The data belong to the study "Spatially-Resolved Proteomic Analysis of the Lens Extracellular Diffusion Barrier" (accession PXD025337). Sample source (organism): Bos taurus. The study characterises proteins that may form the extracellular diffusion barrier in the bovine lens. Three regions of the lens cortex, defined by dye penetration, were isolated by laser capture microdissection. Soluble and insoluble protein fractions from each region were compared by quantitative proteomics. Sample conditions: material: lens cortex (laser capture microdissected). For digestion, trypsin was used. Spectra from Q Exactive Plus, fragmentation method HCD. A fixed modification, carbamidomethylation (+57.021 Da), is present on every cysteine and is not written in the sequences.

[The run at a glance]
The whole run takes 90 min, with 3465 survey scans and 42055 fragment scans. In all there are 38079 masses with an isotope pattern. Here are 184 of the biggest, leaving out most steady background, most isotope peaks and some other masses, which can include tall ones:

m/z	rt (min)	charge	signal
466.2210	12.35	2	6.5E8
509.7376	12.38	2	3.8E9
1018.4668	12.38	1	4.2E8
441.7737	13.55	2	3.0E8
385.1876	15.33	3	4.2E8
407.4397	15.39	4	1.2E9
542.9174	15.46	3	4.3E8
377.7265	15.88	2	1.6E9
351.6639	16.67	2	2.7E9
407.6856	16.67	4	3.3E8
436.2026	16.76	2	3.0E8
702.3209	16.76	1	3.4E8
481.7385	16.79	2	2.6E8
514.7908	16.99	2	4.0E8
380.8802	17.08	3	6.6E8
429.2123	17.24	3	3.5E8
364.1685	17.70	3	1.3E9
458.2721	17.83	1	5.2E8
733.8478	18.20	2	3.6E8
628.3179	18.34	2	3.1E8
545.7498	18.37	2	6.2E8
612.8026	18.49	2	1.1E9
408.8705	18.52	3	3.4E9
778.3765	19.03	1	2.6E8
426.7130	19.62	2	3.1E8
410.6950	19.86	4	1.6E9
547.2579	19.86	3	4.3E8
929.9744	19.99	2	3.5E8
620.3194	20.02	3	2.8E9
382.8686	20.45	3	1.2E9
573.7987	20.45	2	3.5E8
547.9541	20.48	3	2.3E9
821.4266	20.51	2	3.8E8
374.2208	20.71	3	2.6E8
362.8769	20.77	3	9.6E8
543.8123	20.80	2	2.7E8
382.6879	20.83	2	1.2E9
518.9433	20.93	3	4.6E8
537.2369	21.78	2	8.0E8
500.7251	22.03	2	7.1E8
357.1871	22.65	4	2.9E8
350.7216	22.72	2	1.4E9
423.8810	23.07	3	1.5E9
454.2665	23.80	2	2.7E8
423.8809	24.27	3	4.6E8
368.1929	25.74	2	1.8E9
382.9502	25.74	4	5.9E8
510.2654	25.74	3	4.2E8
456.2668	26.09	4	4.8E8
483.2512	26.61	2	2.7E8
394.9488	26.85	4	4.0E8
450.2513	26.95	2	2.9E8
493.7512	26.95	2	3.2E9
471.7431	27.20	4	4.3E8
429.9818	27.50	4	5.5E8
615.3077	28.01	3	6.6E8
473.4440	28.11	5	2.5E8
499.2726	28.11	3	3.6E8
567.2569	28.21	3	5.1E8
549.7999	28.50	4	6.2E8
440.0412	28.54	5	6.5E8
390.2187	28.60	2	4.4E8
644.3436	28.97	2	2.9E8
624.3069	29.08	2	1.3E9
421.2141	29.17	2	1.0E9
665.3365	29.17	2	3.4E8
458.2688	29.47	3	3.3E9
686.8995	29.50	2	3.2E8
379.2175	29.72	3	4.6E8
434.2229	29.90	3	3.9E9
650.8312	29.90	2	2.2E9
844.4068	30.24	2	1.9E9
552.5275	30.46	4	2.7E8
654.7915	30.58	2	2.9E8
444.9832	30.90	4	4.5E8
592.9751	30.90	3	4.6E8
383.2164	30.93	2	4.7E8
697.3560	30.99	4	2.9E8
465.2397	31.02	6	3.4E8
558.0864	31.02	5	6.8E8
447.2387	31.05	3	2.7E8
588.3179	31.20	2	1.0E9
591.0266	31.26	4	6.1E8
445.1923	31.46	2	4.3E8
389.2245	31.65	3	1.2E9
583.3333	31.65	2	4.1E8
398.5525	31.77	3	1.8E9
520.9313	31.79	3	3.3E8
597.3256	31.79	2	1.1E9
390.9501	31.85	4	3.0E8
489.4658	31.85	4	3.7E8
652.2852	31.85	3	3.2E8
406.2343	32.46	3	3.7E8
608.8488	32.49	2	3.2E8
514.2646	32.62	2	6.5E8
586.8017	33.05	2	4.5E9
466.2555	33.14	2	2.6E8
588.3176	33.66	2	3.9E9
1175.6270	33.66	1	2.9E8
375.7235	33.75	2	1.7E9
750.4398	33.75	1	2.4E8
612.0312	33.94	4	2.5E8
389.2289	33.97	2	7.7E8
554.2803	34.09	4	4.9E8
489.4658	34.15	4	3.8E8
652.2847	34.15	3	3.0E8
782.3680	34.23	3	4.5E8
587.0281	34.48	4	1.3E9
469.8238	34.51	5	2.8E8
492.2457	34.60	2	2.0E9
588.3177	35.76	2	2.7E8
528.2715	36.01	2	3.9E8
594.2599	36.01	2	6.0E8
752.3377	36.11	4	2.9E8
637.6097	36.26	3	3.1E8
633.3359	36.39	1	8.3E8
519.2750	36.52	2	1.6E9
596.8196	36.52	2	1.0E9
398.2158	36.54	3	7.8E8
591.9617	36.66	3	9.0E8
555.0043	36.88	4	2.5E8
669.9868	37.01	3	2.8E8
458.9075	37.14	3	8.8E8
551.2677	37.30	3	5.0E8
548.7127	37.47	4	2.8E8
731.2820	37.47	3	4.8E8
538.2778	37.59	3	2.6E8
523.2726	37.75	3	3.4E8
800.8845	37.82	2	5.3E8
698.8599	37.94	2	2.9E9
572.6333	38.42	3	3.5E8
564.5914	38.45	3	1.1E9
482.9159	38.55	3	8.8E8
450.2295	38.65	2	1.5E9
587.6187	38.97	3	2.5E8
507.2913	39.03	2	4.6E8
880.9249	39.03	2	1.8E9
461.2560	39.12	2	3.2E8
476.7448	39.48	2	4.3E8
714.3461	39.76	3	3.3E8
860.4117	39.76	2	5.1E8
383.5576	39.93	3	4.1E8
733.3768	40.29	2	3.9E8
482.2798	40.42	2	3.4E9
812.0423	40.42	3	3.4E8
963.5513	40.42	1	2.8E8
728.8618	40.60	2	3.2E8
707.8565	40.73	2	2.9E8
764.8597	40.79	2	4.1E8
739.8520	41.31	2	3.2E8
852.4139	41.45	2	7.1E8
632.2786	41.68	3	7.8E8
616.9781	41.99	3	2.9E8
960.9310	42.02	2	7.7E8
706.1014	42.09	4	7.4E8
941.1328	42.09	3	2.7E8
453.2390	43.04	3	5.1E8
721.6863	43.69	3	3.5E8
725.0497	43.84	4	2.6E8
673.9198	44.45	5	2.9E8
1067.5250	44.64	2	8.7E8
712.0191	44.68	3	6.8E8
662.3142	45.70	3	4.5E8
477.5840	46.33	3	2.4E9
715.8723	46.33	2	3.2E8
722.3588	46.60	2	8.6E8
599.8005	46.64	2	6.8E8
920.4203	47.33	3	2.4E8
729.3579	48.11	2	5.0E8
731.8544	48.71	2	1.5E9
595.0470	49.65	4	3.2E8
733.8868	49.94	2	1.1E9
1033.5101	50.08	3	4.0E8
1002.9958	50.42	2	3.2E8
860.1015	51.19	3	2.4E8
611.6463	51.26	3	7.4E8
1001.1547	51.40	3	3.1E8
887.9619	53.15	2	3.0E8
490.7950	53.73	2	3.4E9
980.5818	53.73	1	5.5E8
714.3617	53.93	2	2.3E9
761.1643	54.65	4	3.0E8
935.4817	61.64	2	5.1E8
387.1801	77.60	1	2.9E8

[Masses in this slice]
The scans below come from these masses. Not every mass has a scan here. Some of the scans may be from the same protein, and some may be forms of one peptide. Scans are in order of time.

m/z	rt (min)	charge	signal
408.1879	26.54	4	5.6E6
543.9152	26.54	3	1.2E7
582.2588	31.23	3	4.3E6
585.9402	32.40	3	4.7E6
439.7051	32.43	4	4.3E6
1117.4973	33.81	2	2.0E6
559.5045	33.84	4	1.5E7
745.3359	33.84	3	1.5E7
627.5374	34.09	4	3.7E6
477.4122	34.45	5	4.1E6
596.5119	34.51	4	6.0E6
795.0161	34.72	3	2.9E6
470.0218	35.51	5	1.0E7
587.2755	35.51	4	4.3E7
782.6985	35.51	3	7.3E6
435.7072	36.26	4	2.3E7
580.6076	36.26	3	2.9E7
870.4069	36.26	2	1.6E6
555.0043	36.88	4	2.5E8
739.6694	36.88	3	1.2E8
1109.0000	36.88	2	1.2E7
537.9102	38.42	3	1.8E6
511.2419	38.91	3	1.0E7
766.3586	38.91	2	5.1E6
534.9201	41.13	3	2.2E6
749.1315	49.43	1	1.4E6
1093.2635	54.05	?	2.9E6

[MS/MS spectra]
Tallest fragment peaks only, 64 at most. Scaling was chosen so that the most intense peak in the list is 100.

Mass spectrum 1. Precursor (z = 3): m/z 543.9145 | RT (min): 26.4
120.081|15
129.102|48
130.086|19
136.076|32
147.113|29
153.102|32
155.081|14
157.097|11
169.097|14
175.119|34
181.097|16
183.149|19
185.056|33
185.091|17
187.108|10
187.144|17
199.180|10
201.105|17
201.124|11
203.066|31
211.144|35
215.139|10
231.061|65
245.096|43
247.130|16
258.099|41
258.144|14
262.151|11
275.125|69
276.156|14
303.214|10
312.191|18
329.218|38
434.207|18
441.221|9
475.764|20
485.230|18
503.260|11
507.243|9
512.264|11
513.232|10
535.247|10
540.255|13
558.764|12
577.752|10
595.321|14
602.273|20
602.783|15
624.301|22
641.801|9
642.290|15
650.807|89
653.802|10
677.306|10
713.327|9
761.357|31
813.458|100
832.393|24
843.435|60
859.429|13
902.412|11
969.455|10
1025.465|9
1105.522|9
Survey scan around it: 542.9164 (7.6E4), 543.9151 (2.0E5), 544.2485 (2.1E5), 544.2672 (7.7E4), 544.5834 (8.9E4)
Fragment ions: y1+ = 147.113; y2+ = 276.156; y5+ = 624.301; y6+ = 761.357; y7+ = 832.393; y8+ = 969.455; y8++ = 485.230; y9++ = 558.764; y11++ = 650.807; y11+++ = 434.207; b2+ = 231.061; y1-H2O+ = 129.102; y1-NH3+ = 130.086; y2-H2O+ = 258.144; y11-H2O++ = 641.801; y11-NH3++ = 642.290; a2+ = 203.066; PSFHA internal = 540.255; immonium F = 120.081; immonium Y = 136.076
Interpretation: DDVPSFHAHGYQEK
Confidence: 0.99
Protein: Beta-crystallin B2 (CRYBB2, P02522)

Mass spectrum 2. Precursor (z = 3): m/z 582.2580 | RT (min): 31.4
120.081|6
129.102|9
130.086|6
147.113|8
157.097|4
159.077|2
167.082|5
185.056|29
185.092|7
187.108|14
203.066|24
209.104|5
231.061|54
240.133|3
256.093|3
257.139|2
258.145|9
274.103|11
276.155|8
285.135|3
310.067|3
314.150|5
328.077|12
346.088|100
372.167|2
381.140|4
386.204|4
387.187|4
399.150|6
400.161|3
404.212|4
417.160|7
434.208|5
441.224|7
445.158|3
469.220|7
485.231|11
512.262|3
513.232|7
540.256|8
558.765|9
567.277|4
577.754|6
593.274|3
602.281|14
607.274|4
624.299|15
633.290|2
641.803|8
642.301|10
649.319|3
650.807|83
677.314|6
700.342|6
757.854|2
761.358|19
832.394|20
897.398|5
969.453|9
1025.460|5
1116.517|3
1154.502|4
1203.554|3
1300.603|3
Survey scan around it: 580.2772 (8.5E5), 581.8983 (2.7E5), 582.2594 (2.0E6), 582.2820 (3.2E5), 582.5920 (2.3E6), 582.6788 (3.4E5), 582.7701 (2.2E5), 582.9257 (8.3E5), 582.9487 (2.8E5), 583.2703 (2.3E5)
Against scan 1, this peptide measures about 115.03 Da heavier. Recurring here: that scan's y2+, y5+, y6+, y7+, y8+, y8++, y9++ and y11++.
Fragment ions: y1+ = 147.113; y2+ = 276.155; y3+ = 404.212; y4+ = 567.277; y5+ = 624.299; y6+ = 761.358; y7+ = 832.394; y8+ = 969.453; y8++ = 485.231; y9+ = 1116.517; y9++ = 558.765; y10+ = 1203.554; y10++ = 602.281; y11+ = 1300.603; y11++ = 650.807; y12++ = 700.342; y13++ = 757.854; b2+ = 231.061; b3+ = 346.088; b4+ = 445.158; y1-H2O+ = 129.102; y1-NH3+ = 130.086; y2-H2O+ = 258.145; y3-H2O+ = 386.204; y3-NH3+ = 387.187; y5-NH3+ = 607.274; y10-H2O++ = 593.274; y11-H2O++ = 641.803; b3-H2O+ = 328.077; a2+ = 203.066; a4+ = 417.160; PS-CO internal = 157.097; PS-H2O internal = 167.082; PS internal = 185.092; HA internal = 209.104; FH-CO internal = 257.139; FH internal = 285.135; SFH internal = 372.167; PSFH internal = 469.220; PSFHA internal = 540.256; PSFHAH internal = 677.314; immonium F = 120.081; y11-H2O++ iso1 = 642.301
Interpretation: DDDVPSFHAHGYQEK
Confidence: 0.99
Protein: Beta-crystallin B2 (CRYBB2, P02522)

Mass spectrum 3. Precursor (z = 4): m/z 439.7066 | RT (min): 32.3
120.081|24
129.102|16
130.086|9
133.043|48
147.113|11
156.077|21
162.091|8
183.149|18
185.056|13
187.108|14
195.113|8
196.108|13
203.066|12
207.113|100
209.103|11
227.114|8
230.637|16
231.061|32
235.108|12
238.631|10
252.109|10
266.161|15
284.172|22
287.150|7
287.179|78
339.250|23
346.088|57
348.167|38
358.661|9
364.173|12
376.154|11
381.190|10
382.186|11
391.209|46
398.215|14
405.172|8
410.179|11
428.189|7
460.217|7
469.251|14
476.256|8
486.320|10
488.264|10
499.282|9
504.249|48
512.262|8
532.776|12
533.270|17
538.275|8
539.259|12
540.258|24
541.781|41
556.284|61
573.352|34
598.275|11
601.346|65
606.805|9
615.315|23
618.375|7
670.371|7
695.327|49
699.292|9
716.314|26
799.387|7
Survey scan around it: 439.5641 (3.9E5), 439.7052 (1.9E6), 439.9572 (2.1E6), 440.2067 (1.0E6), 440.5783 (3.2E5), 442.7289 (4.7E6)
Fragment ions: y1+ = 156.077; y2+ = 227.114; y3+ = 364.173; y5+ = 598.275; y6+ = 695.327; y6++ = 348.167; b4+ = 504.249; y2-H2O+ = 209.103; a4+ = 476.256; immonium F = 120.081
Interpretation: KM[Oxidation]EVIDDDVPSFHAH
Confidence: 0.85
Protein: Beta-crystallin B2 (CRYBB2, P02522)

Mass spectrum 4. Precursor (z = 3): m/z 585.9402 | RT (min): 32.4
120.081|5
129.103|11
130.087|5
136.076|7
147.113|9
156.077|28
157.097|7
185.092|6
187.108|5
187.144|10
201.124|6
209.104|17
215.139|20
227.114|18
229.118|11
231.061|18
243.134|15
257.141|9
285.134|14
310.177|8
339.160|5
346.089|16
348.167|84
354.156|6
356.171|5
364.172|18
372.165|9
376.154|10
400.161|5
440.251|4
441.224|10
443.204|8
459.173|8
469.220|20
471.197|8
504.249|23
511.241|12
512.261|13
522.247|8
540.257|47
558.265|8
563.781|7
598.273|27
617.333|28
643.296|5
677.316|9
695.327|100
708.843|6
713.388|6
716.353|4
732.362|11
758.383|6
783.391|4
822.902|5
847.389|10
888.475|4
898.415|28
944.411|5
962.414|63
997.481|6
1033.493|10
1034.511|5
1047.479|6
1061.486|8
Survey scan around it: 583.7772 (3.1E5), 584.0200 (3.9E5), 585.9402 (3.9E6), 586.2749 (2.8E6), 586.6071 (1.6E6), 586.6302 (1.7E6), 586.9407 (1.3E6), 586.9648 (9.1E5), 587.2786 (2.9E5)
Same neutral mass as scan 3, in a different charge state and at about the same time. The peaks in common include that scan's b4+, y1+, y2+, y3+, y5+, y6+ and y6++.
Fragment ions: y1+ = 156.077; y2+ = 227.114; y3+ = 364.172; y4+ = 511.241; y5+ = 598.273; y6+ = 695.327; y6++ = 348.167; b4+ = 504.249; b5+ = 617.333; b6+ = 732.362; b7+ = 847.389; b8+ = 962.414; b9+ = 1061.486; y2-H2O+ = 209.104; y6-H2O+ = 677.316; y6-H2O++ = 339.160; b4-CH4SO+ = 440.251; b7-CH4SO+ = 783.391; b8-CH4SO+ = 898.415; b8-H2O+ = 944.411; b9-CH4SO+ = 997.481; a9+ = 1033.493; PS-CO internal = 157.097; PS internal = 185.092; EV-CO internal = 201.124; EV internal = 229.118; DD internal = 231.061; FH-CO internal = 257.141; FH internal = 285.134; DDD internal = 346.089; SFH-H2O internal = 354.156; FHA internal = 356.171; SFH internal = 372.165; M[Oxidation]EV internal = 376.154; SFHA internal = 443.204; IDDD internal = 459.173; PSFH internal = 469.220; PSFHA internal = 540.257; immonium F = 120.081
Interpretation: KM[Oxidation]EVIDDDVPSFHAH
Confidence: 0.99
Protein: Beta-crystallin B2 (CRYBB2, P02522)

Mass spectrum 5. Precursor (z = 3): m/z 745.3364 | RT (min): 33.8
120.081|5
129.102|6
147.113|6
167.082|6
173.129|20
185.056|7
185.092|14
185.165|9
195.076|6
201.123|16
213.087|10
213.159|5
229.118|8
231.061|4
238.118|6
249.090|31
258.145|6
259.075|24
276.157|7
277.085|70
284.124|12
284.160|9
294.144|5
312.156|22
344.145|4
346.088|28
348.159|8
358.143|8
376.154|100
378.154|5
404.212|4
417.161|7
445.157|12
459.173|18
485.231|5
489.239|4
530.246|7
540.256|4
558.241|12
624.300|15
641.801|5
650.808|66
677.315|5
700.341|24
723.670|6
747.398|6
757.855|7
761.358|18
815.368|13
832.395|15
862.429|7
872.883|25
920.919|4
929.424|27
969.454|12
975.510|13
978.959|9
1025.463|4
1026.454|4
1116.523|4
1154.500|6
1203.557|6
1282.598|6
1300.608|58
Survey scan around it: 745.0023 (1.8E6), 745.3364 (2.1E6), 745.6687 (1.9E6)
Fragment ions: y1+ = 147.113; y2+ = 276.157; y3+ = 404.212; y5+ = 624.300; y6+ = 761.358; y7+ = 832.395; y8+ = 969.454; y8++ = 485.231; y9+ = 1116.523; y10+ = 1203.557; y11+ = 1300.608; y11++ = 650.808; y12++ = 700.341; y13++ = 757.855; y14++ = 815.368; y15++ = 872.883; y16++ = 929.424; y17++ = 978.959; b2+ = 277.085; b3+ = 376.154; b4+ = 489.239; y1-H2O+ = 129.102; y2-H2O+ = 258.145; y11-H2O+ = 1282.598; y11-H2O++ = 641.801; y16-NH3++ = 920.919; b2-CH4SO+ = 213.087; b2-H2O+ = 259.075; b3-CH4SO+ = 312.156; b3-H2O+ = 358.143; a2+ = 249.090; a3+ = 348.159; p-CH4SO+++ = 723.670; PS-H2O internal = 167.082; PS internal = 185.092; VI-CO internal = 185.165; EV-CO internal = 201.123; VI internal = 213.159; EV internal = 229.118; DD internal = 231.061; VPS internal = 284.160; IDD internal = 344.145; DDD internal = 346.088; DDDV internal = 445.157; IDDD internal = 459.173; PSFHA internal = 540.256; PSFHAH internal = 677.315; immonium F = 120.081
Interpretation: M[Oxidation]EVIDDDVPSFHAHGYQEK as its M+1 isotope
Confidence: 0.99
Protein: Beta-crystallin B2 (CRYBB2, P02522)

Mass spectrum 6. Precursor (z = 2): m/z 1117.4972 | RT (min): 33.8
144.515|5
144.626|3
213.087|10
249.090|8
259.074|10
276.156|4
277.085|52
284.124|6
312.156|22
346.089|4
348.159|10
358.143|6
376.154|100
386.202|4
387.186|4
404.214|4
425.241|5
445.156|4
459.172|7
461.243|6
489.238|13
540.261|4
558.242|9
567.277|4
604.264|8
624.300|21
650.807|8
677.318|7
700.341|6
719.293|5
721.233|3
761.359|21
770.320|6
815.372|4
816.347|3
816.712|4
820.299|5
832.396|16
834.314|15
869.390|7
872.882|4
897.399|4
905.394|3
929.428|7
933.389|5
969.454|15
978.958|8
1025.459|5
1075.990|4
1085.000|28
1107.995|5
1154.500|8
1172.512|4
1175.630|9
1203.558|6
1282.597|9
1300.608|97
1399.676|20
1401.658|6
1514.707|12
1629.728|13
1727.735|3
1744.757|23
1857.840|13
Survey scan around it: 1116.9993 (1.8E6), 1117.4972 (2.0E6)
Fragment ions: y2+ = 276.156; y3+ = 404.214; y4+ = 567.277; y5+ = 624.300; y6+ = 761.359; y7+ = 832.396; y8+ = 969.454; y10+ = 1203.558; y11+ = 1300.608; y11++ = 650.807; y12+ = 1399.676; y12++ = 700.341; y13+ = 1514.707; y14+ = 1629.728; y14++ = 815.372; y15+ = 1744.757; y15++ = 872.882; y16+ = 1857.840; y16++ = 929.428; y17++ = 978.958; b2+ = 277.085; b3+ = 376.154; b4+ = 489.238; b5+ = 604.264; b6+ = 719.293; b7+ = 834.314; b8+ = 933.389; y3-H2O+ = 386.202; y3-NH3+ = 387.186; y11-H2O+ = 1282.597; y15-NH3+ = 1727.735; b2-CH4SO+ = 213.087; b2-H2O+ = 259.074; b3-CH4SO+ = 312.156; b3-H2O+ = 358.143; b4-CH4SO+ = 425.241; b7-CH4SO+ = 770.320; b8-CH4SO+ = 869.390; a2+ = 249.090; a3+ = 348.159; a4+ = 461.243; a8+ = 905.394; p-CH4SO++ = 1085.000; p-H2O++ = 1107.995; DDD internal = 346.089; DDDV internal = 445.156; IDDD internal = 459.172; PSFHAH internal = 677.318
Interpretation: M[Oxidation]EVIDDDVPSFHAHGYQEK as its M+1 isotope
Confidence: 0.99
Protein: Beta-crystallin B2 (CRYBB2, P02522)

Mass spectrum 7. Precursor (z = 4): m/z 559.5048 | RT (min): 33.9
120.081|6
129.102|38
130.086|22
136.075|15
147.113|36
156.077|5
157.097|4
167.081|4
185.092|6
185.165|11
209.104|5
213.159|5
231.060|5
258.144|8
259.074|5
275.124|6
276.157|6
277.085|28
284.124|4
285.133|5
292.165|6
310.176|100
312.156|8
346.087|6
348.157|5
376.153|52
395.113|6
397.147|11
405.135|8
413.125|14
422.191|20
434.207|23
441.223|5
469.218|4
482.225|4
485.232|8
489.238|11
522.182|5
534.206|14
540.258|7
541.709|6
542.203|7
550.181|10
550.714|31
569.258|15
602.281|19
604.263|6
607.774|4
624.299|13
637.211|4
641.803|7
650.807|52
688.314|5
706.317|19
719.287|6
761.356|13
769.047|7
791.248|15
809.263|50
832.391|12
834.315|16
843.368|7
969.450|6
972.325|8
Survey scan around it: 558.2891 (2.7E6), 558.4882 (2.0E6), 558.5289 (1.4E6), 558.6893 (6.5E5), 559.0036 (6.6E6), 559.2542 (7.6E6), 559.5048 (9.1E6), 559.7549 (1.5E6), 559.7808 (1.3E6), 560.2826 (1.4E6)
Fragment ions: y1+ = 147.113; y2+ = 276.157; y5+ = 624.299; y6+ = 761.356; y7+ = 832.391; y8+ = 969.450; y8++ = 485.232; y10++ = 602.281; y11++ = 650.807; y11+++ = 434.207; b2+ = 277.085; b3+ = 376.153; b4+ = 489.238; b5+ = 604.263; b6+ = 719.287; b7+ = 834.315; y1-H2O+ = 129.102; y1-NH3+ = 130.086; y2-H2O+ = 258.144; y11-H2O++ = 641.803; b2-H2O+ = 259.074; b3-CH4SO+ = 312.156; a3+ = 348.157; PS-CO internal = 157.097; PS-H2O internal = 167.081; PS internal = 185.092; VI-CO internal = 185.165; HA internal = 209.104; VI internal = 213.159; DD internal = 231.060; FH internal = 285.133; DDD internal = 346.087; PSFH internal = 469.218; PSFHA internal = 540.258; immonium F = 120.081; immonium Y = 136.075
Interpretation: M[Oxidation]EVIDDDVPSFHAHGYQEK as its M+2 isotope
Confidence: 0.99
Protein: Beta-crystallin B2 (CRYBB2, P02522)

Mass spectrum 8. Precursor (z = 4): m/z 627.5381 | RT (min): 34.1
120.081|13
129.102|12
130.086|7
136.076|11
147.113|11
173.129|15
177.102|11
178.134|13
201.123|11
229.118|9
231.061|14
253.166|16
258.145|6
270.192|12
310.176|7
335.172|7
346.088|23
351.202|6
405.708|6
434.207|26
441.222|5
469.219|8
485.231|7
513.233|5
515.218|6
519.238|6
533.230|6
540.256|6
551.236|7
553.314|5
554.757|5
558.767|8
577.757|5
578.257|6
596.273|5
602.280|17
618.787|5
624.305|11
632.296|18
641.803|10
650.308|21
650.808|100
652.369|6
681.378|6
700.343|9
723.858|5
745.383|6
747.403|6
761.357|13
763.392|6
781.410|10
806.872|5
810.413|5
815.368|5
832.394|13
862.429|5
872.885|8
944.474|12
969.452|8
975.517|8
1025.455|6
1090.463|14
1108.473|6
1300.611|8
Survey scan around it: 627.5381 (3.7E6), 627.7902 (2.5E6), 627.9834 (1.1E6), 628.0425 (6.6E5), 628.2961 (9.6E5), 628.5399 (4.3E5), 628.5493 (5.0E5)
Relative to scan 2, the neutral mass is about 762.37 Da heavier. Recurring here: that scan's y7+, y8+, y8++, y9++, y10++, y11+, y11++ and y12++. Moved by the same mass: that scan's b3+ to 1108.473 (b8+ here).
Fragment ions: y1+ = 147.113; y5+ = 624.305; y6+ = 761.357; y7+ = 832.394; y8+ = 969.452; y8++ = 485.231; y9++ = 558.767; y10++ = 602.280; y11+ = 1300.611; y11++ = 650.808; y11+++ = 434.207; y12++ = 700.343; y14++ = 815.368; y15++ = 872.885; b3+ = 551.236; b4+ = 650.308; b5+ = 763.392; b8+ = 1108.473; y1-H2O+ = 129.102; y1-NH3+ = 130.086; y2-H2O+ = 258.145; y11-H2O++ = 641.803; b3-H2O+ = 533.230; b4-H2O+ = 632.296; b5-H2O+ = 745.383; b8-H2O+ = 1090.463; EV-CO internal = 201.123; EV internal = 229.118; DD internal = 231.061; DDD internal = 346.088; PSFH internal = 469.219; PSFHA internal = 540.256; immonium F = 120.081; immonium Y = 136.076
Interpretation: K[Hex]MEVIDDDVPSFHAHGYQEK
Confidence: 0.85
Protein: Beta-crystallin B2 (CRYBB2, P02522)

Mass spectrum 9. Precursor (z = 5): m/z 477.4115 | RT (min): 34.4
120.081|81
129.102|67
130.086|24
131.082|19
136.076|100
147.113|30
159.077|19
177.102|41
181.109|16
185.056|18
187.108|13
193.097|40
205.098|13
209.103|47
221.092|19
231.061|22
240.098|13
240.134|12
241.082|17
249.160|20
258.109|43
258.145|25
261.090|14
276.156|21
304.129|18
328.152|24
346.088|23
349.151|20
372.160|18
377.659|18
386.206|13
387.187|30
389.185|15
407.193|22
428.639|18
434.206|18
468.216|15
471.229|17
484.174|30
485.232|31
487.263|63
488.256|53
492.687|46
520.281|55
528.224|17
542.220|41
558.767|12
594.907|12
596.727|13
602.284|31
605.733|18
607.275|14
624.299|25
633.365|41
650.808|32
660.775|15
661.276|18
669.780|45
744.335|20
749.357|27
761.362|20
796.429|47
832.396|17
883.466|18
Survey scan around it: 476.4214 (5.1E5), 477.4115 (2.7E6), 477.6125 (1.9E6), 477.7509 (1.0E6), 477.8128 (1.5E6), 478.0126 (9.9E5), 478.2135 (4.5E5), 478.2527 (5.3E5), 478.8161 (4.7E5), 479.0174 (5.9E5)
Against scan 8, the neutral mass is about 124.10 Da lighter. The peaks in common include that scan's y5+, y6+, y7+, y8++, y9++, y10++, y11++ and y11+++.
Fragment ions: y1+ = 147.113; y2+ = 276.156; y5+ = 624.299; y6+ = 761.362; y7+ = 832.396; y8++ = 485.232; y9++ = 558.767; y10++ = 602.284; y11++ = 650.808; y11+++ = 434.206; y15+++ = 594.907; b3+ = 389.185; b4+ = 488.256; b6++ = 377.659; b8++ = 492.687; b9++ = 542.220; y1-H2O+ = 129.102; y1-NH3+ = 130.086; y2-H2O+ = 258.145; y3-H2O+ = 386.206; y3-NH3+ = 387.187; y5-NH3+ = 607.275; y6-NH3+ = 744.335; b3-NH3+ = 372.160; b4-NH3+ = 471.229; b8-NH3++ = 484.174; HA-CO internal = 181.109; GY-CO internal = 193.097; HA internal = 209.103; GY internal = 221.092; DD internal = 231.061; QE-H2O internal = 240.098; QE internal = 258.109; ME internal = 261.090; GYQ internal = 349.151; immonium F = 120.081; immonium Y = 136.076
Interpretation: KMEVIDDDVPSFHAHGYQEK plus a calcium ion in place of two protons (+37.947 Da), site not determined
Confidence: 0.90
Protein: Beta-crystallin B2 (CRYBB2, P02522)

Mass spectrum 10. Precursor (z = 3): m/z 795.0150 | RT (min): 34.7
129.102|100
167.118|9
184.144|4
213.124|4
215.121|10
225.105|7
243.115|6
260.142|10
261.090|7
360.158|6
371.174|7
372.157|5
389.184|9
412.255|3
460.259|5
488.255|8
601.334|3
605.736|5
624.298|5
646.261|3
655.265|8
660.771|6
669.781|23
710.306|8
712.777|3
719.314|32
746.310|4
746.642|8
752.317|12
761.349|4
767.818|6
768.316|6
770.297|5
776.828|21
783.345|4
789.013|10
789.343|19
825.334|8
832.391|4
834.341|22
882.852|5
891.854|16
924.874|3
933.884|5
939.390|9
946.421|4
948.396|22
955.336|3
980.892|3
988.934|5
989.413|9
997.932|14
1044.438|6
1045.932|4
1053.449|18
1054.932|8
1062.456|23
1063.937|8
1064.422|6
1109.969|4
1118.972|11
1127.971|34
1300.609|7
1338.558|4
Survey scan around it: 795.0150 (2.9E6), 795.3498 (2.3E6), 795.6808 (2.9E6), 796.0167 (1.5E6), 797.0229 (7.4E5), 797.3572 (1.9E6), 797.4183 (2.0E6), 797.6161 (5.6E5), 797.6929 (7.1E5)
Fragment ions: no ion series assigned
Interpretation: unassigned

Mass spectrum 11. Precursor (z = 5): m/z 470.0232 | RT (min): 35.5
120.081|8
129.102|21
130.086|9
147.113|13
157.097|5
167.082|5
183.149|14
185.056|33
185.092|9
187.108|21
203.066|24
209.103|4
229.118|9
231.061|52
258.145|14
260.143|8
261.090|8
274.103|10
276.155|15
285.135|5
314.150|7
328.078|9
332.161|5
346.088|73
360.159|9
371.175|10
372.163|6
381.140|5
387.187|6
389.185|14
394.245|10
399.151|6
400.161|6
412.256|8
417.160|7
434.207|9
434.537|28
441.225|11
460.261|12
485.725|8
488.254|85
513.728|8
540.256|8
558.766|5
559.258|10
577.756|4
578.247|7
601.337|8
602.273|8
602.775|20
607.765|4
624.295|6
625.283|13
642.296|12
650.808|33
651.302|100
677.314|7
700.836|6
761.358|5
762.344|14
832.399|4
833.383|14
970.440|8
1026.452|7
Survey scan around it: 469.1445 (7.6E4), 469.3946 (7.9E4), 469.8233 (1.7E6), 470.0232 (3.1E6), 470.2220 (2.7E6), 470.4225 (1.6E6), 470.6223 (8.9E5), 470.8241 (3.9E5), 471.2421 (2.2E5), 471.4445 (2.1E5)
Against scan 9, the neutral mass is about 36.94 Da lighter. Recurring here: that scan's b3+, b4+, y1+ and y2+.
Fragment ions: y1+ = 147.113; y2+ = 276.155; y5+ = 625.283; y6+ = 762.344; y7+ = 833.383; y8+ = 970.440; y8++ = 485.725; y9++ = 559.258; y10++ = 602.775; y11++ = 651.302; y11+++ = 434.537; y12++ = 700.836; b2+ = 260.143; b3+ = 389.185; b4+ = 488.254; b5+ = 601.337; y1-H2O+ = 129.102; y1-NH3+ = 130.086; y2-H2O+ = 258.145; y3-H2O+ = 387.187; y11-H2O++ = 642.296; b3-H2O+ = 371.175; b3-NH3+ = 372.163; a4+ = 460.261; PS-CO internal = 157.097; PS-H2O internal = 167.082; PS internal = 185.092; DD-CO internal = 203.066; HA internal = 209.103; EV internal = 229.118; DD internal = 231.061; ME internal = 261.090; FH internal = 285.135; PSF-H2O internal = 314.150; PSF internal = 332.161; DDD internal = 346.088; MEV internal = 360.159; PSFHA internal = 540.256; PSFHAH internal = 677.314; immonium F = 120.081
Interpretation: KMEVIDDDVPSFHAHGYQ[Deamidated]EK
Confidence: 0.85
Protein: Beta-crystallin B2 (CRYBB2, P02522)

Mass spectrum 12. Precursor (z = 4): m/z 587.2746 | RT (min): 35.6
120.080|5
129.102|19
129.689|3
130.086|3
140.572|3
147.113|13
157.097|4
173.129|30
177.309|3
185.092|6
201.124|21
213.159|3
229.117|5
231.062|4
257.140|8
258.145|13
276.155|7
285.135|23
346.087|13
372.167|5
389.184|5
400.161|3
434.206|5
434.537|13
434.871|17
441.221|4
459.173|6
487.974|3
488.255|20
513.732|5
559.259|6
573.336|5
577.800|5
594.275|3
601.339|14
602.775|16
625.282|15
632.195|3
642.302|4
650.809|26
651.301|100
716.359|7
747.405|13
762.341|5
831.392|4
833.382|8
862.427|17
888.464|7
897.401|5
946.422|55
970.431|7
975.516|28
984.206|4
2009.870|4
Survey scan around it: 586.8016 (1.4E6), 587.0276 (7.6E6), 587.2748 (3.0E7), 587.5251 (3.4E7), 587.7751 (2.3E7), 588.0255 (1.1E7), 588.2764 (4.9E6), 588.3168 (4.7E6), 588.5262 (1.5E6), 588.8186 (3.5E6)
The same neutral mass as scan 11, in a different charge state and at about the same time. Recurring here: scan 11's y5+, y6+, y7+, y8+, y9++, y10++, y11++ and y11+++.
Fragment ions: y1+ = 147.113; y2+ = 276.155; y5+ = 625.282; y6+ = 762.341; y7+ = 833.382; y8+ = 970.431; y9++ = 559.259; y10++ = 602.775; y11++ = 651.301; y11+++ = 434.537; b3+ = 389.184; b4+ = 488.255; b5+ = 601.339; b6+ = 716.359; b7+ = 831.392; b8+ = 946.422; y1-H2O+ = 129.102; y1-NH3+ = 130.086; y2-H2O+ = 258.145; y11-H2O++ = 642.302; PS-CO internal = 157.097; PS internal = 185.092; EV-CO internal = 201.124; VI internal = 213.159; EV internal = 229.117; DD internal = 231.062; FH-CO internal = 257.140; FH internal = 285.135; DDD internal = 346.087; SFH internal = 372.167; IDDD internal = 459.173; immonium F = 120.080; y11+++ iso1 = 434.871
Interpretation: KMEVIDDDVPSFHAHGYQ[Deamidated]EK
Confidence: 0.95
Protein: Beta-crystallin B2 (CRYBB2, P02522)

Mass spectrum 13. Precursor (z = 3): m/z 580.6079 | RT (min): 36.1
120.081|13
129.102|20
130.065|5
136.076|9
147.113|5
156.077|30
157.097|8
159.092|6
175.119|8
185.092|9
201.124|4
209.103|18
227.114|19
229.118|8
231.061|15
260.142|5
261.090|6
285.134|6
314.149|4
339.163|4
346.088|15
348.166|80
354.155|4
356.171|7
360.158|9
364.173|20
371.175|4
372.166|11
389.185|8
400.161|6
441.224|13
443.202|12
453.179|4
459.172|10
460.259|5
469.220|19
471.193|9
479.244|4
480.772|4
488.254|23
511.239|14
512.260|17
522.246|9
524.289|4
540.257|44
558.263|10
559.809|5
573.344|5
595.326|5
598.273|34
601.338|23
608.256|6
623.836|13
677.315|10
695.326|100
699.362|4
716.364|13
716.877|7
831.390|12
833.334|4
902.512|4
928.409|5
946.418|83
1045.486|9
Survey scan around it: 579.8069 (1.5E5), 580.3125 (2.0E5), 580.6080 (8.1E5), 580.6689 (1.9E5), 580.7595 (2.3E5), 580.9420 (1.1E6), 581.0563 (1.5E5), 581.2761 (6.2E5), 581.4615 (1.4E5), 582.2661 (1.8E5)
Relative to scan 3, the neutral mass is about 16.00 Da lighter. Recurring here: that scan's y1+, y2+, y3+, y5+, y6+ and y6++. Shifted by that mass: scan 3's b4+ to 488.254.
Fragment ions: y1+ = 156.077; y2+ = 227.114; y3+ = 364.173; y4+ = 511.239; y5+ = 598.273; y6+ = 695.326; y6++ = 348.166; b2+ = 260.142; b3+ = 389.185; b4+ = 488.254; b5+ = 601.338; b6+ = 716.364; b7+ = 831.390; b8+ = 946.418; b9+ = 1045.486; y2-H2O+ = 209.103; y6-H2O+ = 677.315; y6-H2O++ = 339.163; b3-H2O+ = 371.175; b8-H2O+ = 928.409; a4+ = 460.259; a5+ = 573.344; PS-CO internal = 157.097; PS internal = 185.092; EV-CO internal = 201.124; EV internal = 229.118; DD internal = 231.061; ME internal = 261.090; FH internal = 285.134; DDD internal = 346.088; SFH-H2O internal = 354.155; FHA internal = 356.171; MEV internal = 360.158; SFH internal = 372.166; SFHA internal = 443.202; IDDD internal = 459.172; PSFH internal = 469.220; PSFHA internal = 540.257; immonium F = 120.081
Interpretation: KMEVIDDDVPSFHAH
Confidence: 0.99
Protein: Beta-crystallin B2 (CRYBB2, P02522)

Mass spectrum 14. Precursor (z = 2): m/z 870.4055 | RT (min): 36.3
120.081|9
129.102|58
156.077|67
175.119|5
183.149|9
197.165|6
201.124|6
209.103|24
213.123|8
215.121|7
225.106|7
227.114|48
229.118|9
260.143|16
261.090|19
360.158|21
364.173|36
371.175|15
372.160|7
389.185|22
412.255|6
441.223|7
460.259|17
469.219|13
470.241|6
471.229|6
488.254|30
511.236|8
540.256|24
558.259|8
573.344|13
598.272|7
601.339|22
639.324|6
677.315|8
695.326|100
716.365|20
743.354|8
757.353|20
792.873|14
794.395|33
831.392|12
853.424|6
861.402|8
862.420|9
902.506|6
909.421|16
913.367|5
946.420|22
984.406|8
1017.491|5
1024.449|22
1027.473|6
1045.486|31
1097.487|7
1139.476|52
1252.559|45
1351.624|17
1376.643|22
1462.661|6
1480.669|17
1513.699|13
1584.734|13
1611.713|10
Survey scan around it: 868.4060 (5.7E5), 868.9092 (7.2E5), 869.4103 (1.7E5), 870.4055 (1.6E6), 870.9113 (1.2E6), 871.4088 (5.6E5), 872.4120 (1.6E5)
The same neutral mass as scan 13, in a different charge state and at about the same time. The peaks in common include that scan's b8+, b9+, y1+, y2+, y3+, y4+, y5+ and y6+.
Fragment ions: y1+ = 156.077; y2+ = 227.114; y3+ = 364.173; y4+ = 511.236; y5+ = 598.272; y6+ = 695.326; y7+ = 794.395; y8+ = 909.421; y9+ = 1024.449; y10+ = 1139.476; y11+ = 1252.559; y12+ = 1351.624; y13+ = 1480.669; y14+ = 1611.713; b2+ = 260.143; b3+ = 389.185; b4+ = 488.254; b5+ = 601.339; b6+ = 716.365; b7+ = 831.392; b8+ = 946.420; b9+ = 1045.486; b12+ = 1376.643; b13+ = 1513.699; b13++ = 757.353; b14+ = 1584.734; b14++ = 792.873; y2-H2O+ = 209.103; y6-H2O+ = 677.315; y13-H2O+ = 1462.661; b3-H2O+ = 371.175; b3-NH3+ = 372.160; b4-H2O+ = 470.241; b4-NH3+ = 471.229; b9-H2O+ = 1027.473; a4+ = 460.259; a5+ = 573.344; a9+ = 1017.491; p-H2O++ = 861.402; EV-CO internal = 201.124; EV internal = 229.118; ME internal = 261.090; MEV internal = 360.158; PSFH internal = 469.219; PSFHA internal = 540.256; immonium F = 120.081
Interpretation: KMEVIDDDVPSFHAH
Confidence: 0.99
Protein: Beta-crystallin B2 (CRYBB2, P02522)

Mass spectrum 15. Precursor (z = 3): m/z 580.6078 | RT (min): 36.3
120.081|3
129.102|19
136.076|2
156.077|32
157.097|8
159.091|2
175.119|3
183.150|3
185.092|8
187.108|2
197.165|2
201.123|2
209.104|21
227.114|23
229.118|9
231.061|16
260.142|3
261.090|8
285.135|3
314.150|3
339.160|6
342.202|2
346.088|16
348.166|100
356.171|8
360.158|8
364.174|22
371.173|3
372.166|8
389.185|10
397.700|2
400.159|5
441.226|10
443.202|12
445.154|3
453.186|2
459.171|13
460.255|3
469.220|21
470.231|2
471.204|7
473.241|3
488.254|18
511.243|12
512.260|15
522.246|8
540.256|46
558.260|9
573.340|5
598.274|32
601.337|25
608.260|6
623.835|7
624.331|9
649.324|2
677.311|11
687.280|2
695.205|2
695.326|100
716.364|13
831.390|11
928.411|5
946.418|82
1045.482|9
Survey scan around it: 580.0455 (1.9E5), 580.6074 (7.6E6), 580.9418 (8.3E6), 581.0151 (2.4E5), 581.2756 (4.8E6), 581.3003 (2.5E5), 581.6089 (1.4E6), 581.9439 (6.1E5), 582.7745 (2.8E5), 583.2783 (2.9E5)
Same precursor as scan 13 and at about the same time. The peaks in common include scan 13's b9+, y1+, y2+, y3+, y4+, y5+, y6+ and y6++.
Fragment ions: y1+ = 156.077; y2+ = 227.114; y3+ = 364.174; y4+ = 511.243; y5+ = 598.274; y6+ = 695.326; y6++ = 348.166; y7++ = 397.700; b2+ = 260.142; b3+ = 389.185; b4+ = 488.254; b5+ = 601.337; b6+ = 716.364; b7+ = 831.390; b8+ = 946.418; b9+ = 1045.482; y2-H2O+ = 209.104; y6-H2O+ = 677.311; y6-H2O++ = 339.160; b3-H2O+ = 371.173; b8-H2O+ = 928.411; a4+ = 460.255; a5+ = 573.340; PS-CO internal = 157.097; PS internal = 185.092; EV-CO internal = 201.123; EV internal = 229.118; DD internal = 231.061; ME internal = 261.090; FH internal = 285.135; EVI internal = 342.202; DDD internal = 346.088; FHA internal = 356.171; MEV internal = 360.158; SFH internal = 372.166; SFHA internal = 443.202; DDDV internal = 445.154; IDDD internal = 459.171; PSFH internal = 469.220; MEVI internal = 473.241; PSFHA internal = 540.256; immonium F = 120.081
Interpretation: KMEVIDDDVPSFHAH
Confidence: 0.99
Protein: Beta-crystallin B2 (CRYBB2, P02522)

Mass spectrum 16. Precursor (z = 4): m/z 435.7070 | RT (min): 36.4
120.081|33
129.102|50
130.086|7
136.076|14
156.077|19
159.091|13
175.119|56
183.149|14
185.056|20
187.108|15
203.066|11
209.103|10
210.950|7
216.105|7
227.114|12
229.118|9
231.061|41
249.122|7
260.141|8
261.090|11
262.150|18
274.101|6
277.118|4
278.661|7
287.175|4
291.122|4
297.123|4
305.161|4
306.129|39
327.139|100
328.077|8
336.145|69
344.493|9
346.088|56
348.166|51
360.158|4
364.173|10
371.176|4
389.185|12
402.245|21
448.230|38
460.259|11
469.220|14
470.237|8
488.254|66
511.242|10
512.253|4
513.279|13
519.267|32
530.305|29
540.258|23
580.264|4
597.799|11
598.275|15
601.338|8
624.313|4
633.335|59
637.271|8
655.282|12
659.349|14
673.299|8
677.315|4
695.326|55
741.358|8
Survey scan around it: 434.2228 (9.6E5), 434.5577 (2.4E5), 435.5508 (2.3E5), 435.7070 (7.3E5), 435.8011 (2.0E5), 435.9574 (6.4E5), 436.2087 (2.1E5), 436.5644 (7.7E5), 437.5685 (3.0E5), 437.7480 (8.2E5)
The same neutral mass as scan 14, at another charge and at about the same time. Shared peaks include scan 14's b4+, b5+, y1+, y2+, y3+, y4+, y5+ and y6+.
Fragment ions: y1+ = 156.077; y2+ = 227.114; y3+ = 364.173; y4+ = 511.242; y5+ = 598.275; y6+ = 695.326; y6++ = 348.166; b2+ = 260.141; b3+ = 389.185; b4+ = 488.254; b5+ = 601.338; y2-H2O+ = 209.103; y5-H2O+ = 580.264; y6-H2O+ = 677.315; b3-H2O+ = 371.176; a4+ = 460.259; DDD internal = 346.088; MEV internal = 360.158; PSFH internal = 469.220; PSFHA internal = 540.258; immonium F = 120.081
Interpretation: KMEVIDDDVPSFHAH
Confidence: 0.99
Protein: Beta-crystallin B2 (CRYBB2, P02522)

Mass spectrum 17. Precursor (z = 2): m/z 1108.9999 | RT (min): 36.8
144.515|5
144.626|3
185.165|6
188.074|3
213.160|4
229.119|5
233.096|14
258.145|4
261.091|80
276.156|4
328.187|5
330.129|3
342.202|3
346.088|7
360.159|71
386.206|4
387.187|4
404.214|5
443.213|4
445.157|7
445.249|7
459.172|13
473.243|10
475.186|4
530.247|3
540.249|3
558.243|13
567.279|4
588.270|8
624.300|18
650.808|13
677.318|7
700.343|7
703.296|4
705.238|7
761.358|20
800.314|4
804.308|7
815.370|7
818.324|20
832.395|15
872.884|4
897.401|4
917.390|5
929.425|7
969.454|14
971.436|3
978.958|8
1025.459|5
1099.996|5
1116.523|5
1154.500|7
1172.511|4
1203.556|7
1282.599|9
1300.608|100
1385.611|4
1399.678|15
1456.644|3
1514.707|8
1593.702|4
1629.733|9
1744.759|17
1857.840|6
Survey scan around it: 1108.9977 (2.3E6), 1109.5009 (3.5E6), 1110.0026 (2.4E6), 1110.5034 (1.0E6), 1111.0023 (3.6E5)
Against scan 2, this peptide measures about 472.23 Da heavier. Shared peaks include scan 2's y6+, y7+, y8+, y9+, y10+, y11+, y11++ and y12++. Moved by the same mass: scan 2's b2+ to 703.296 (b6+ here), b3+ to 818.324 (b7+ here), b4+ to 917.390 (b8+ here).
Fragment ions: y2+ = 276.156; y3+ = 404.214; y4+ = 567.279; y5+ = 624.300; y6+ = 761.358; y7+ = 832.395; y8+ = 969.454; y9+ = 1116.523; y10+ = 1203.556; y11+ = 1300.608; y11++ = 650.808; y12+ = 1399.678; y12++ = 700.343; y13+ = 1514.707; y14+ = 1629.733; y14++ = 815.370; y15+ = 1744.759; y15++ = 872.884; y16+ = 1857.840; y16++ = 929.425; y17++ = 978.958; b2+ = 261.091; b3+ = 360.159; b4+ = 473.243; b5+ = 588.270; b6+ = 703.296; b7+ = 818.324; b8+ = 917.390; b12+ = 1385.611; b13+ = 1456.644; b14+ = 1593.702; y2-H2O+ = 258.145; y3-H2O+ = 386.206; y3-NH3+ = 387.187; y11-H2O+ = 1282.599; b7-H2O+ = 800.314; a2+ = 233.096; a4+ = 445.249; p-H2O++ = 1099.996; VI-CO internal = 185.165; VI internal = 213.160; EV internal = 229.119; VID internal = 328.187; DDV internal = 330.129; EVI internal = 342.202; DDD internal = 346.088; VIDD internal = 443.213; DDDV internal = 445.157; IDDD internal = 459.172; PSFHAH internal = 677.318
Interpretation: MEVIDDDVPSFHAHGYQEK
Confidence: 0.99
Protein: Beta-crystallin B2 (CRYBB2, P02522)

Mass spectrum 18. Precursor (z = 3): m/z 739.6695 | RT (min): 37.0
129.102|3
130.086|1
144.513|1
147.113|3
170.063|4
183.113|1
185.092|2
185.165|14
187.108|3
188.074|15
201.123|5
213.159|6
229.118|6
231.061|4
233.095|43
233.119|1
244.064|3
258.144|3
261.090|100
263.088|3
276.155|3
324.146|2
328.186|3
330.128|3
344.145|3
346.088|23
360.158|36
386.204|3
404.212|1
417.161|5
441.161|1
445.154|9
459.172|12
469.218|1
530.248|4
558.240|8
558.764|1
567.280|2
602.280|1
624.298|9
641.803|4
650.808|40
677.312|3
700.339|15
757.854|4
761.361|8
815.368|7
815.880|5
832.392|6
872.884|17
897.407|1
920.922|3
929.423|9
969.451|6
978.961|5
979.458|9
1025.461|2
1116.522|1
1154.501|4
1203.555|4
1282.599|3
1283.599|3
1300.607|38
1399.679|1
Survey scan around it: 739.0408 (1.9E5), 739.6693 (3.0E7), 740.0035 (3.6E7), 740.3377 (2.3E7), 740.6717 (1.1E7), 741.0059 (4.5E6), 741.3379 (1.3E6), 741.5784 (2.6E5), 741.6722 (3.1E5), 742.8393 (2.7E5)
Same neutral mass as scan 17, in a different charge state and at about the same time. Shared peaks include scan 17's y11+, y11++, y12+, y12++, y14++, y15++, y16++ and y17++.
Fragment ions: y1+ = 147.113; y2+ = 276.155; y3+ = 404.212; y4+ = 567.280; y5+ = 624.298; y6+ = 761.361; y7+ = 832.392; y8+ = 969.451; y9+ = 1116.522; y9++ = 558.764; y10+ = 1203.555; y10++ = 602.280; y11+ = 1300.607; y11++ = 650.808; y12+ = 1399.679; y12++ = 700.339; y13++ = 757.854; y14++ = 815.368; y15++ = 872.884; y16++ = 929.423; y17++ = 978.961; b2+ = 261.090; b3+ = 360.158; y1-H2O+ = 129.102; y1-NH3+ = 130.086; y2-H2O+ = 258.144; y3-H2O+ = 386.204; y11-H2O+ = 1282.599; y11-H2O++ = 641.803; a2+ = 233.095; PS internal = 185.092; VI-CO internal = 185.165; EV-CO internal = 201.123; VI internal = 213.159; EV internal = 229.118; DD internal = 231.061; VID internal = 328.186; DDV internal = 330.128; IDD internal = 344.145; DDD internal = 346.088; DDDV internal = 445.154; IDDD internal = 459.172; PSFH internal = 469.218; PSFHAH internal = 677.312; y17++ iso1 = 979.458; y11-H2O+ iso1 = 1283.599
Interpretation: MEVIDDDVPSFHAHGYQEK
Confidence: 0.99
Protein: Beta-crystallin B2 (CRYBB2, P02522)

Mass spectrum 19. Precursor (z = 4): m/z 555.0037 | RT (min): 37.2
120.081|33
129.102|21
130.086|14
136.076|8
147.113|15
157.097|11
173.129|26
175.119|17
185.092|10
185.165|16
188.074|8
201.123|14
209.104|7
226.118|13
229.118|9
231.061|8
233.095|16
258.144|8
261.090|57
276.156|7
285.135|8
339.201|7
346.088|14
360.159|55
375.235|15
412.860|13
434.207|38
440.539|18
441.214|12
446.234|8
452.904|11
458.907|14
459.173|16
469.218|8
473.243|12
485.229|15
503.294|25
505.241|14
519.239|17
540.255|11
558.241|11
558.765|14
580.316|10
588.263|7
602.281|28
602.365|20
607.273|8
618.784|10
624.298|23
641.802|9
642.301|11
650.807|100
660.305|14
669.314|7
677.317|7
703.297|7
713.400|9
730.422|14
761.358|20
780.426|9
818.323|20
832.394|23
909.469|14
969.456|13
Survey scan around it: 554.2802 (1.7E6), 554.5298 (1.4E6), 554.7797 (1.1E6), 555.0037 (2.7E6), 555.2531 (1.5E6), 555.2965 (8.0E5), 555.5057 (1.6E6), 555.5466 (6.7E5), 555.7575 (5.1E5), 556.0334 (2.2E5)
The same neutral mass as scan 17, in a different charge state and at about the same time. Recurring here: scan 17's b6+, b7+, y2+, y5+, y6+, y7+, y8+ and y11++.
Fragment ions: y1+ = 147.113; y2+ = 276.156; y5+ = 624.298; y6+ = 761.358; y7+ = 832.394; y8+ = 969.456; y8++ = 485.229; y9++ = 558.765; y10++ = 602.281; y11++ = 650.807; y11+++ = 434.207; b2+ = 261.090; b3+ = 360.159; b4+ = 473.243; b6+ = 703.297; b7+ = 818.323; y1-H2O+ = 129.102; y1-NH3+ = 130.086; y2-H2O+ = 258.144; y5-NH3+ = 607.273; y11-H2O++ = 641.802; a2+ = 233.095; PS-CO internal = 157.097; PS internal = 185.092; EV-CO internal = 201.123; HA internal = 209.104; EV internal = 229.118; DD internal = 231.061; FH internal = 285.135; DDD internal = 346.088; IDDD internal = 459.173; PSFH internal = 469.218; PSFHA internal = 540.255; PSFHAH internal = 677.317; immonium F = 120.081; immonium Y = 136.076; y11-H2O++ iso1 = 642.301
Interpretation: MEVIDDDVPSFHAHGYQEK
Confidence: 0.99
Protein: Beta-crystallin B2 (CRYBB2, P02522)

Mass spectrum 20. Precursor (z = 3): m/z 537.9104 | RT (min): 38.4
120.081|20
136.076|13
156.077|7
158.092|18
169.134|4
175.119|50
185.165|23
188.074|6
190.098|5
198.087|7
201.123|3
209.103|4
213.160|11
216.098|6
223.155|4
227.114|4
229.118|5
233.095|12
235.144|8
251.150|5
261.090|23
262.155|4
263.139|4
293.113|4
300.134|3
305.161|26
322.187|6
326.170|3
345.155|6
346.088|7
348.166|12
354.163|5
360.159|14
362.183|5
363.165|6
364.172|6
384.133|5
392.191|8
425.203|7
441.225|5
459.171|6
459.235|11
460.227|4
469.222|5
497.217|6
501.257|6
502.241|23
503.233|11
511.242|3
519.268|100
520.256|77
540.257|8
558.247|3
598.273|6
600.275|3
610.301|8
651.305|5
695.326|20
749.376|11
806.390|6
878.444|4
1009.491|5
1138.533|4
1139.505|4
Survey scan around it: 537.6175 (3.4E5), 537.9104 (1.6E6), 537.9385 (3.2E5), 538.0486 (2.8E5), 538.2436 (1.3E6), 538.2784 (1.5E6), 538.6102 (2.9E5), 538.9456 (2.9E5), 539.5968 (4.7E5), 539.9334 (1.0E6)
Against scan 14, this peptide measures about 128.09 Da lighter. The peaks in common include that scan's y1+, y2+, y3+, y4+, y5+ and y6+. Moved by the same mass: scan 14's b3+ to 261.090 (b2+ here), b4+ to 360.159 (b3+ here).
Fragment ions: y1+ = 156.077; y2+ = 227.114; y3+ = 364.172; y4+ = 511.242; y5+ = 598.273; y6+ = 695.326; y6++ = 348.166; b2+ = 261.090; b3+ = 360.159; y2-H2O+ = 209.103; a2+ = 233.095; immonium F = 120.081
Interpretation: MEVIDDDVPSFHAH
Confidence: 0.99
Protein: Beta-crystallin B2 (CRYBB2, P02522)

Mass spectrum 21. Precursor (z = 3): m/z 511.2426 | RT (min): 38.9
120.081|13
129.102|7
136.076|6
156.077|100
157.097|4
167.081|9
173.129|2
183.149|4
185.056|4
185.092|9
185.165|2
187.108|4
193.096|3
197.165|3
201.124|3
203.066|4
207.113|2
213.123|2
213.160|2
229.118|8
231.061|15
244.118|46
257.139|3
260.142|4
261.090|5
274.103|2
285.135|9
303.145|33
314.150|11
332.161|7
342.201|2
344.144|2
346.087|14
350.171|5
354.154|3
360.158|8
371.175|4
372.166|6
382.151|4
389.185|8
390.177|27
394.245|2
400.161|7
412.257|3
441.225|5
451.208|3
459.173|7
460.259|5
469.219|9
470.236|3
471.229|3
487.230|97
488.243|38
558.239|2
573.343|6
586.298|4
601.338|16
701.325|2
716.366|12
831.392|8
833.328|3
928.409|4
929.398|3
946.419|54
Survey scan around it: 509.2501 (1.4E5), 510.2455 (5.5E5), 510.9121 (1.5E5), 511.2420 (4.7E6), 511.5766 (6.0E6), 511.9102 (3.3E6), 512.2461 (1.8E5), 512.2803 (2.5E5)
Against scan 14, the neutral mass is about 208.09 Da lighter. The peaks in common include scan 14's b2+, b3+, b5+, b6+, b7+, b8+ and y1+. Moved by the same mass: that scan's y4+ to 303.145 (y2+ here), y5+ to 390.177 (y3+ here), y6+ to 487.230 (y4+ here), y7+ to 586.298 (y5+ here), y8+ to 701.325 (y6+ here).
Fragment ions: y1+ = 156.077; y2+ = 303.145; y3+ = 390.177; y4+ = 487.230; y4++ = 244.118; y5+ = 586.298; y6+ = 701.325; b2+ = 260.142; b3+ = 389.185; b5+ = 601.338; b6+ = 716.366; b7+ = 831.392; b8+ = 946.419; y2-H2O+ = 285.135; y3-H2O+ = 372.166; y4-H2O+ = 469.219; b3-H2O+ = 371.175; b4-NH3+ = 471.229; b6-NH3++ = 350.171; b8-H2O+ = 928.409; b8-NH3+ = 929.398; a5+ = 573.343; PS-CO internal = 157.097; PS-H2O internal = 167.081; PS internal = 185.092; VI-CO internal = 185.165; EV-CO internal = 201.124; DD-CO internal = 203.066; VI internal = 213.160; EV internal = 229.118; DD internal = 231.061; ME internal = 261.090; PSF-H2O internal = 314.150; PSF internal = 332.161; EVI internal = 342.201; IDD internal = 344.144; DDD internal = 346.087; MEV internal = 360.158; IDDD internal = 459.173; immonium F = 120.081
Interpretation: KMEVIDDDVPSFH
Confidence: 0.99
Protein: Beta-crystallin B2 (CRYBB2, P02522)

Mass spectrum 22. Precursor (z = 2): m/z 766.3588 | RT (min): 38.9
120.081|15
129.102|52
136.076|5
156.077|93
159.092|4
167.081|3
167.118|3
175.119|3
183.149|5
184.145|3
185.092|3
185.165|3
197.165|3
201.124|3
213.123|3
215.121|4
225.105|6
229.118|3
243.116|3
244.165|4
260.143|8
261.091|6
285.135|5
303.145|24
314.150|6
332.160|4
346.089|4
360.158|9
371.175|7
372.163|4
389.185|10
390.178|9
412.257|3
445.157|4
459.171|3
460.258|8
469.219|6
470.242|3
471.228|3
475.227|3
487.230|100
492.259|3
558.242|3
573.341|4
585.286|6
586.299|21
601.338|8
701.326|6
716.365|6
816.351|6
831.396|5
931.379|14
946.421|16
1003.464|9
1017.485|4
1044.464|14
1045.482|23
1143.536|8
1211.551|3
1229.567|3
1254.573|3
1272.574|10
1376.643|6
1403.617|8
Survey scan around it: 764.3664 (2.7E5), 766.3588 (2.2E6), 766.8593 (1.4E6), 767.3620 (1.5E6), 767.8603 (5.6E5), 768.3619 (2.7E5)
Same neutral mass as scan 21, at another charge and at about the same time. The peaks in common include scan 21's b7+, b8+, y1+, y2+, y3+, y4+, y5+ and y6+.
Fragment ions: y1+ = 156.077; y2+ = 303.145; y3+ = 390.178; y4+ = 487.230; y5+ = 586.299; y6+ = 701.326; y7+ = 816.351; y8+ = 931.379; y9+ = 1044.464; y10+ = 1143.536; y11+ = 1272.574; y12+ = 1403.617; b2+ = 260.143; b3+ = 389.185; b5+ = 601.338; b6+ = 716.365; b7+ = 831.396; b8+ = 946.421; b9+ = 1045.482; b11+ = 1229.567; b12+ = 1376.643; y2-H2O+ = 285.135; y4-H2O+ = 469.219; y11-H2O+ = 1254.573; b2-NH3+ = 243.116; b3-H2O+ = 371.175; b3-NH3+ = 372.163; b4-H2O+ = 470.242; b4-NH3+ = 471.228; a5+ = 573.341; PS-H2O internal = 167.081; PS internal = 185.092; EV-CO internal = 201.124; EV internal = 229.118; ME internal = 261.091; PSF-H2O internal = 314.150; PSF internal = 332.160; DDD internal = 346.089; MEV internal = 360.158; DDDV internal = 445.157; IDDD internal = 459.171; immonium F = 120.081
Interpretation: KMEVIDDDVPSFH
Confidence: 0.99
Protein: Beta-crystallin B2 (CRYBB2, P02522)

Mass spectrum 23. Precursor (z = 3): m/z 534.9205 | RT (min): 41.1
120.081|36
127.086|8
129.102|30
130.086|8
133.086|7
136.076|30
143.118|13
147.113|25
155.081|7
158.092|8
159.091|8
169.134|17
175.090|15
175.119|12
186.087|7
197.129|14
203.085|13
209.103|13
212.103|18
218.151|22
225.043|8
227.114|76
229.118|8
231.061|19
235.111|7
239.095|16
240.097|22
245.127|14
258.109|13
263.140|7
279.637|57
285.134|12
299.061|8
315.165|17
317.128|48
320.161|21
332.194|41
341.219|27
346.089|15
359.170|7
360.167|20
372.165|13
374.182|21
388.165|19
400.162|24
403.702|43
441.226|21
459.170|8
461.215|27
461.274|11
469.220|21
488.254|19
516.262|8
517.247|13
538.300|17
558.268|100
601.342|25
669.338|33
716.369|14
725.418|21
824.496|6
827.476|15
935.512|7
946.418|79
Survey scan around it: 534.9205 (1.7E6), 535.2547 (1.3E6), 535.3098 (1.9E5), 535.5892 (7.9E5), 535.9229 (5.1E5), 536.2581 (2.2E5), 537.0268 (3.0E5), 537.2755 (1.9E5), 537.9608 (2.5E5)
Against scan 21, the neutral mass is about 71.03 Da heavier. Shared peaks include scan 21's b5+, b6+ and b8+. Shifted by that mass, divided by the ion's charge: scan 21's y1+ to 227.114 (y2+ here), y2+ to 374.182 (y3+ here), y3+ to 461.215 (y4+ here), y4+ to 558.268 (y5+ here), y4++ to 279.637 (y5++ here).
Fragment ions: y2+ = 227.114; y3+ = 374.182; y4+ = 461.215; y5+ = 558.268; y5++ = 279.637; b4+ = 488.254; b5+ = 601.342; b6+ = 716.369; b8+ = 946.418; y2-H2O+ = 209.103; DDD internal = 346.089; SFH internal = 372.165; IDDD internal = 459.170; PSFH internal = 469.220; immonium F = 120.081
Interpretation: KMEVIDDDVPSFHA
Confidence: 0.99
Protein: Beta-crystallin B2 (CRYBB2, P02522)

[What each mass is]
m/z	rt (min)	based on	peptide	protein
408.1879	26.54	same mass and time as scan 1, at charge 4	DDVPSFHAHGYQEK	CRYBB2
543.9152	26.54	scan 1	DDVPSFHAHGYQEK	CRYBB2
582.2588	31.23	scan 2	DDDVPSFHAHGYQEK	CRYBB2
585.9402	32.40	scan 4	KM[Oxidation]EVIDDDVPSFHAH	CRYBB2
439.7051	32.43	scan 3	KM[Oxidation]EVIDDDVPSFHAH	CRYBB2
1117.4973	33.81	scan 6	M[Oxidation]EVIDDDVPSFHAHGYQEK as its M+1 isotope	CRYBB2
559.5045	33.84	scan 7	M[Oxidation]EVIDDDVPSFHAHGYQEK as its M+2 isotope	CRYBB2
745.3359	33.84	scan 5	M[Oxidation]EVIDDDVPSFHAHGYQEK as its M+1 isotope	CRYBB2
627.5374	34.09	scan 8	K[Hex]MEVIDDDVPSFHAHGYQEK	CRYBB2
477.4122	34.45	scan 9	KMEVIDDDVPSFHAHGYQEK with a calcium ion in place of two protons (+37.947 Da) (unlocalised)	CRYBB2
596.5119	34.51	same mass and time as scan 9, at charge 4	KMEVIDDDVPSFHAHGYQEK with a calcium ion in place of two protons (+37.947 Da) (unlocalised)	CRYBB2
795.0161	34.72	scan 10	no label	-
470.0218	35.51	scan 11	KMEVIDDDVPSFHAHGYQ[Deamidated]EK	CRYBB2
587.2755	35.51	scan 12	KMEVIDDDVPSFHAHGYQ[Deamidated]EK	CRYBB2
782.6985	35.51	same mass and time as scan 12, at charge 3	KMEVIDDDVPSFHAHGYQ[Deamidated]EK	CRYBB2
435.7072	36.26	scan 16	KMEVIDDDVPSFHAH	CRYBB2
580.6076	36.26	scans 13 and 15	KMEVIDDDVPSFHAH	CRYBB2
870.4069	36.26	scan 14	KMEVIDDDVPSFHAH	CRYBB2
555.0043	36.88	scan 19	MEVIDDDVPSFHAHGYQEK	CRYBB2
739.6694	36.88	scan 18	MEVIDDDVPSFHAHGYQEK	CRYBB2
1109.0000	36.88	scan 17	MEVIDDDVPSFHAHGYQEK	CRYBB2
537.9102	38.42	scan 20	MEVIDDDVPSFHAH	CRYBB2
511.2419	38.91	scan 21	KMEVIDDDVPSFH	CRYBB2
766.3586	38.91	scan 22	KMEVIDDDVPSFH	CRYBB2
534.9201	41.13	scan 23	KMEVIDDDVPSFHA	CRYBB2
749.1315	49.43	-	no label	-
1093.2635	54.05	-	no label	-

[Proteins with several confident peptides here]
- Scans 1, 2, 3, 4, 5, 6, 7, 8, 9, 11, 12, 13, 14, 15, 16, 17, 18, 19, 20, 21, 22 and 23: 8 peptides of Beta-crystallin B2 (CRYBB2, P02522). These scans cover residues 121-140 of its 205 residues.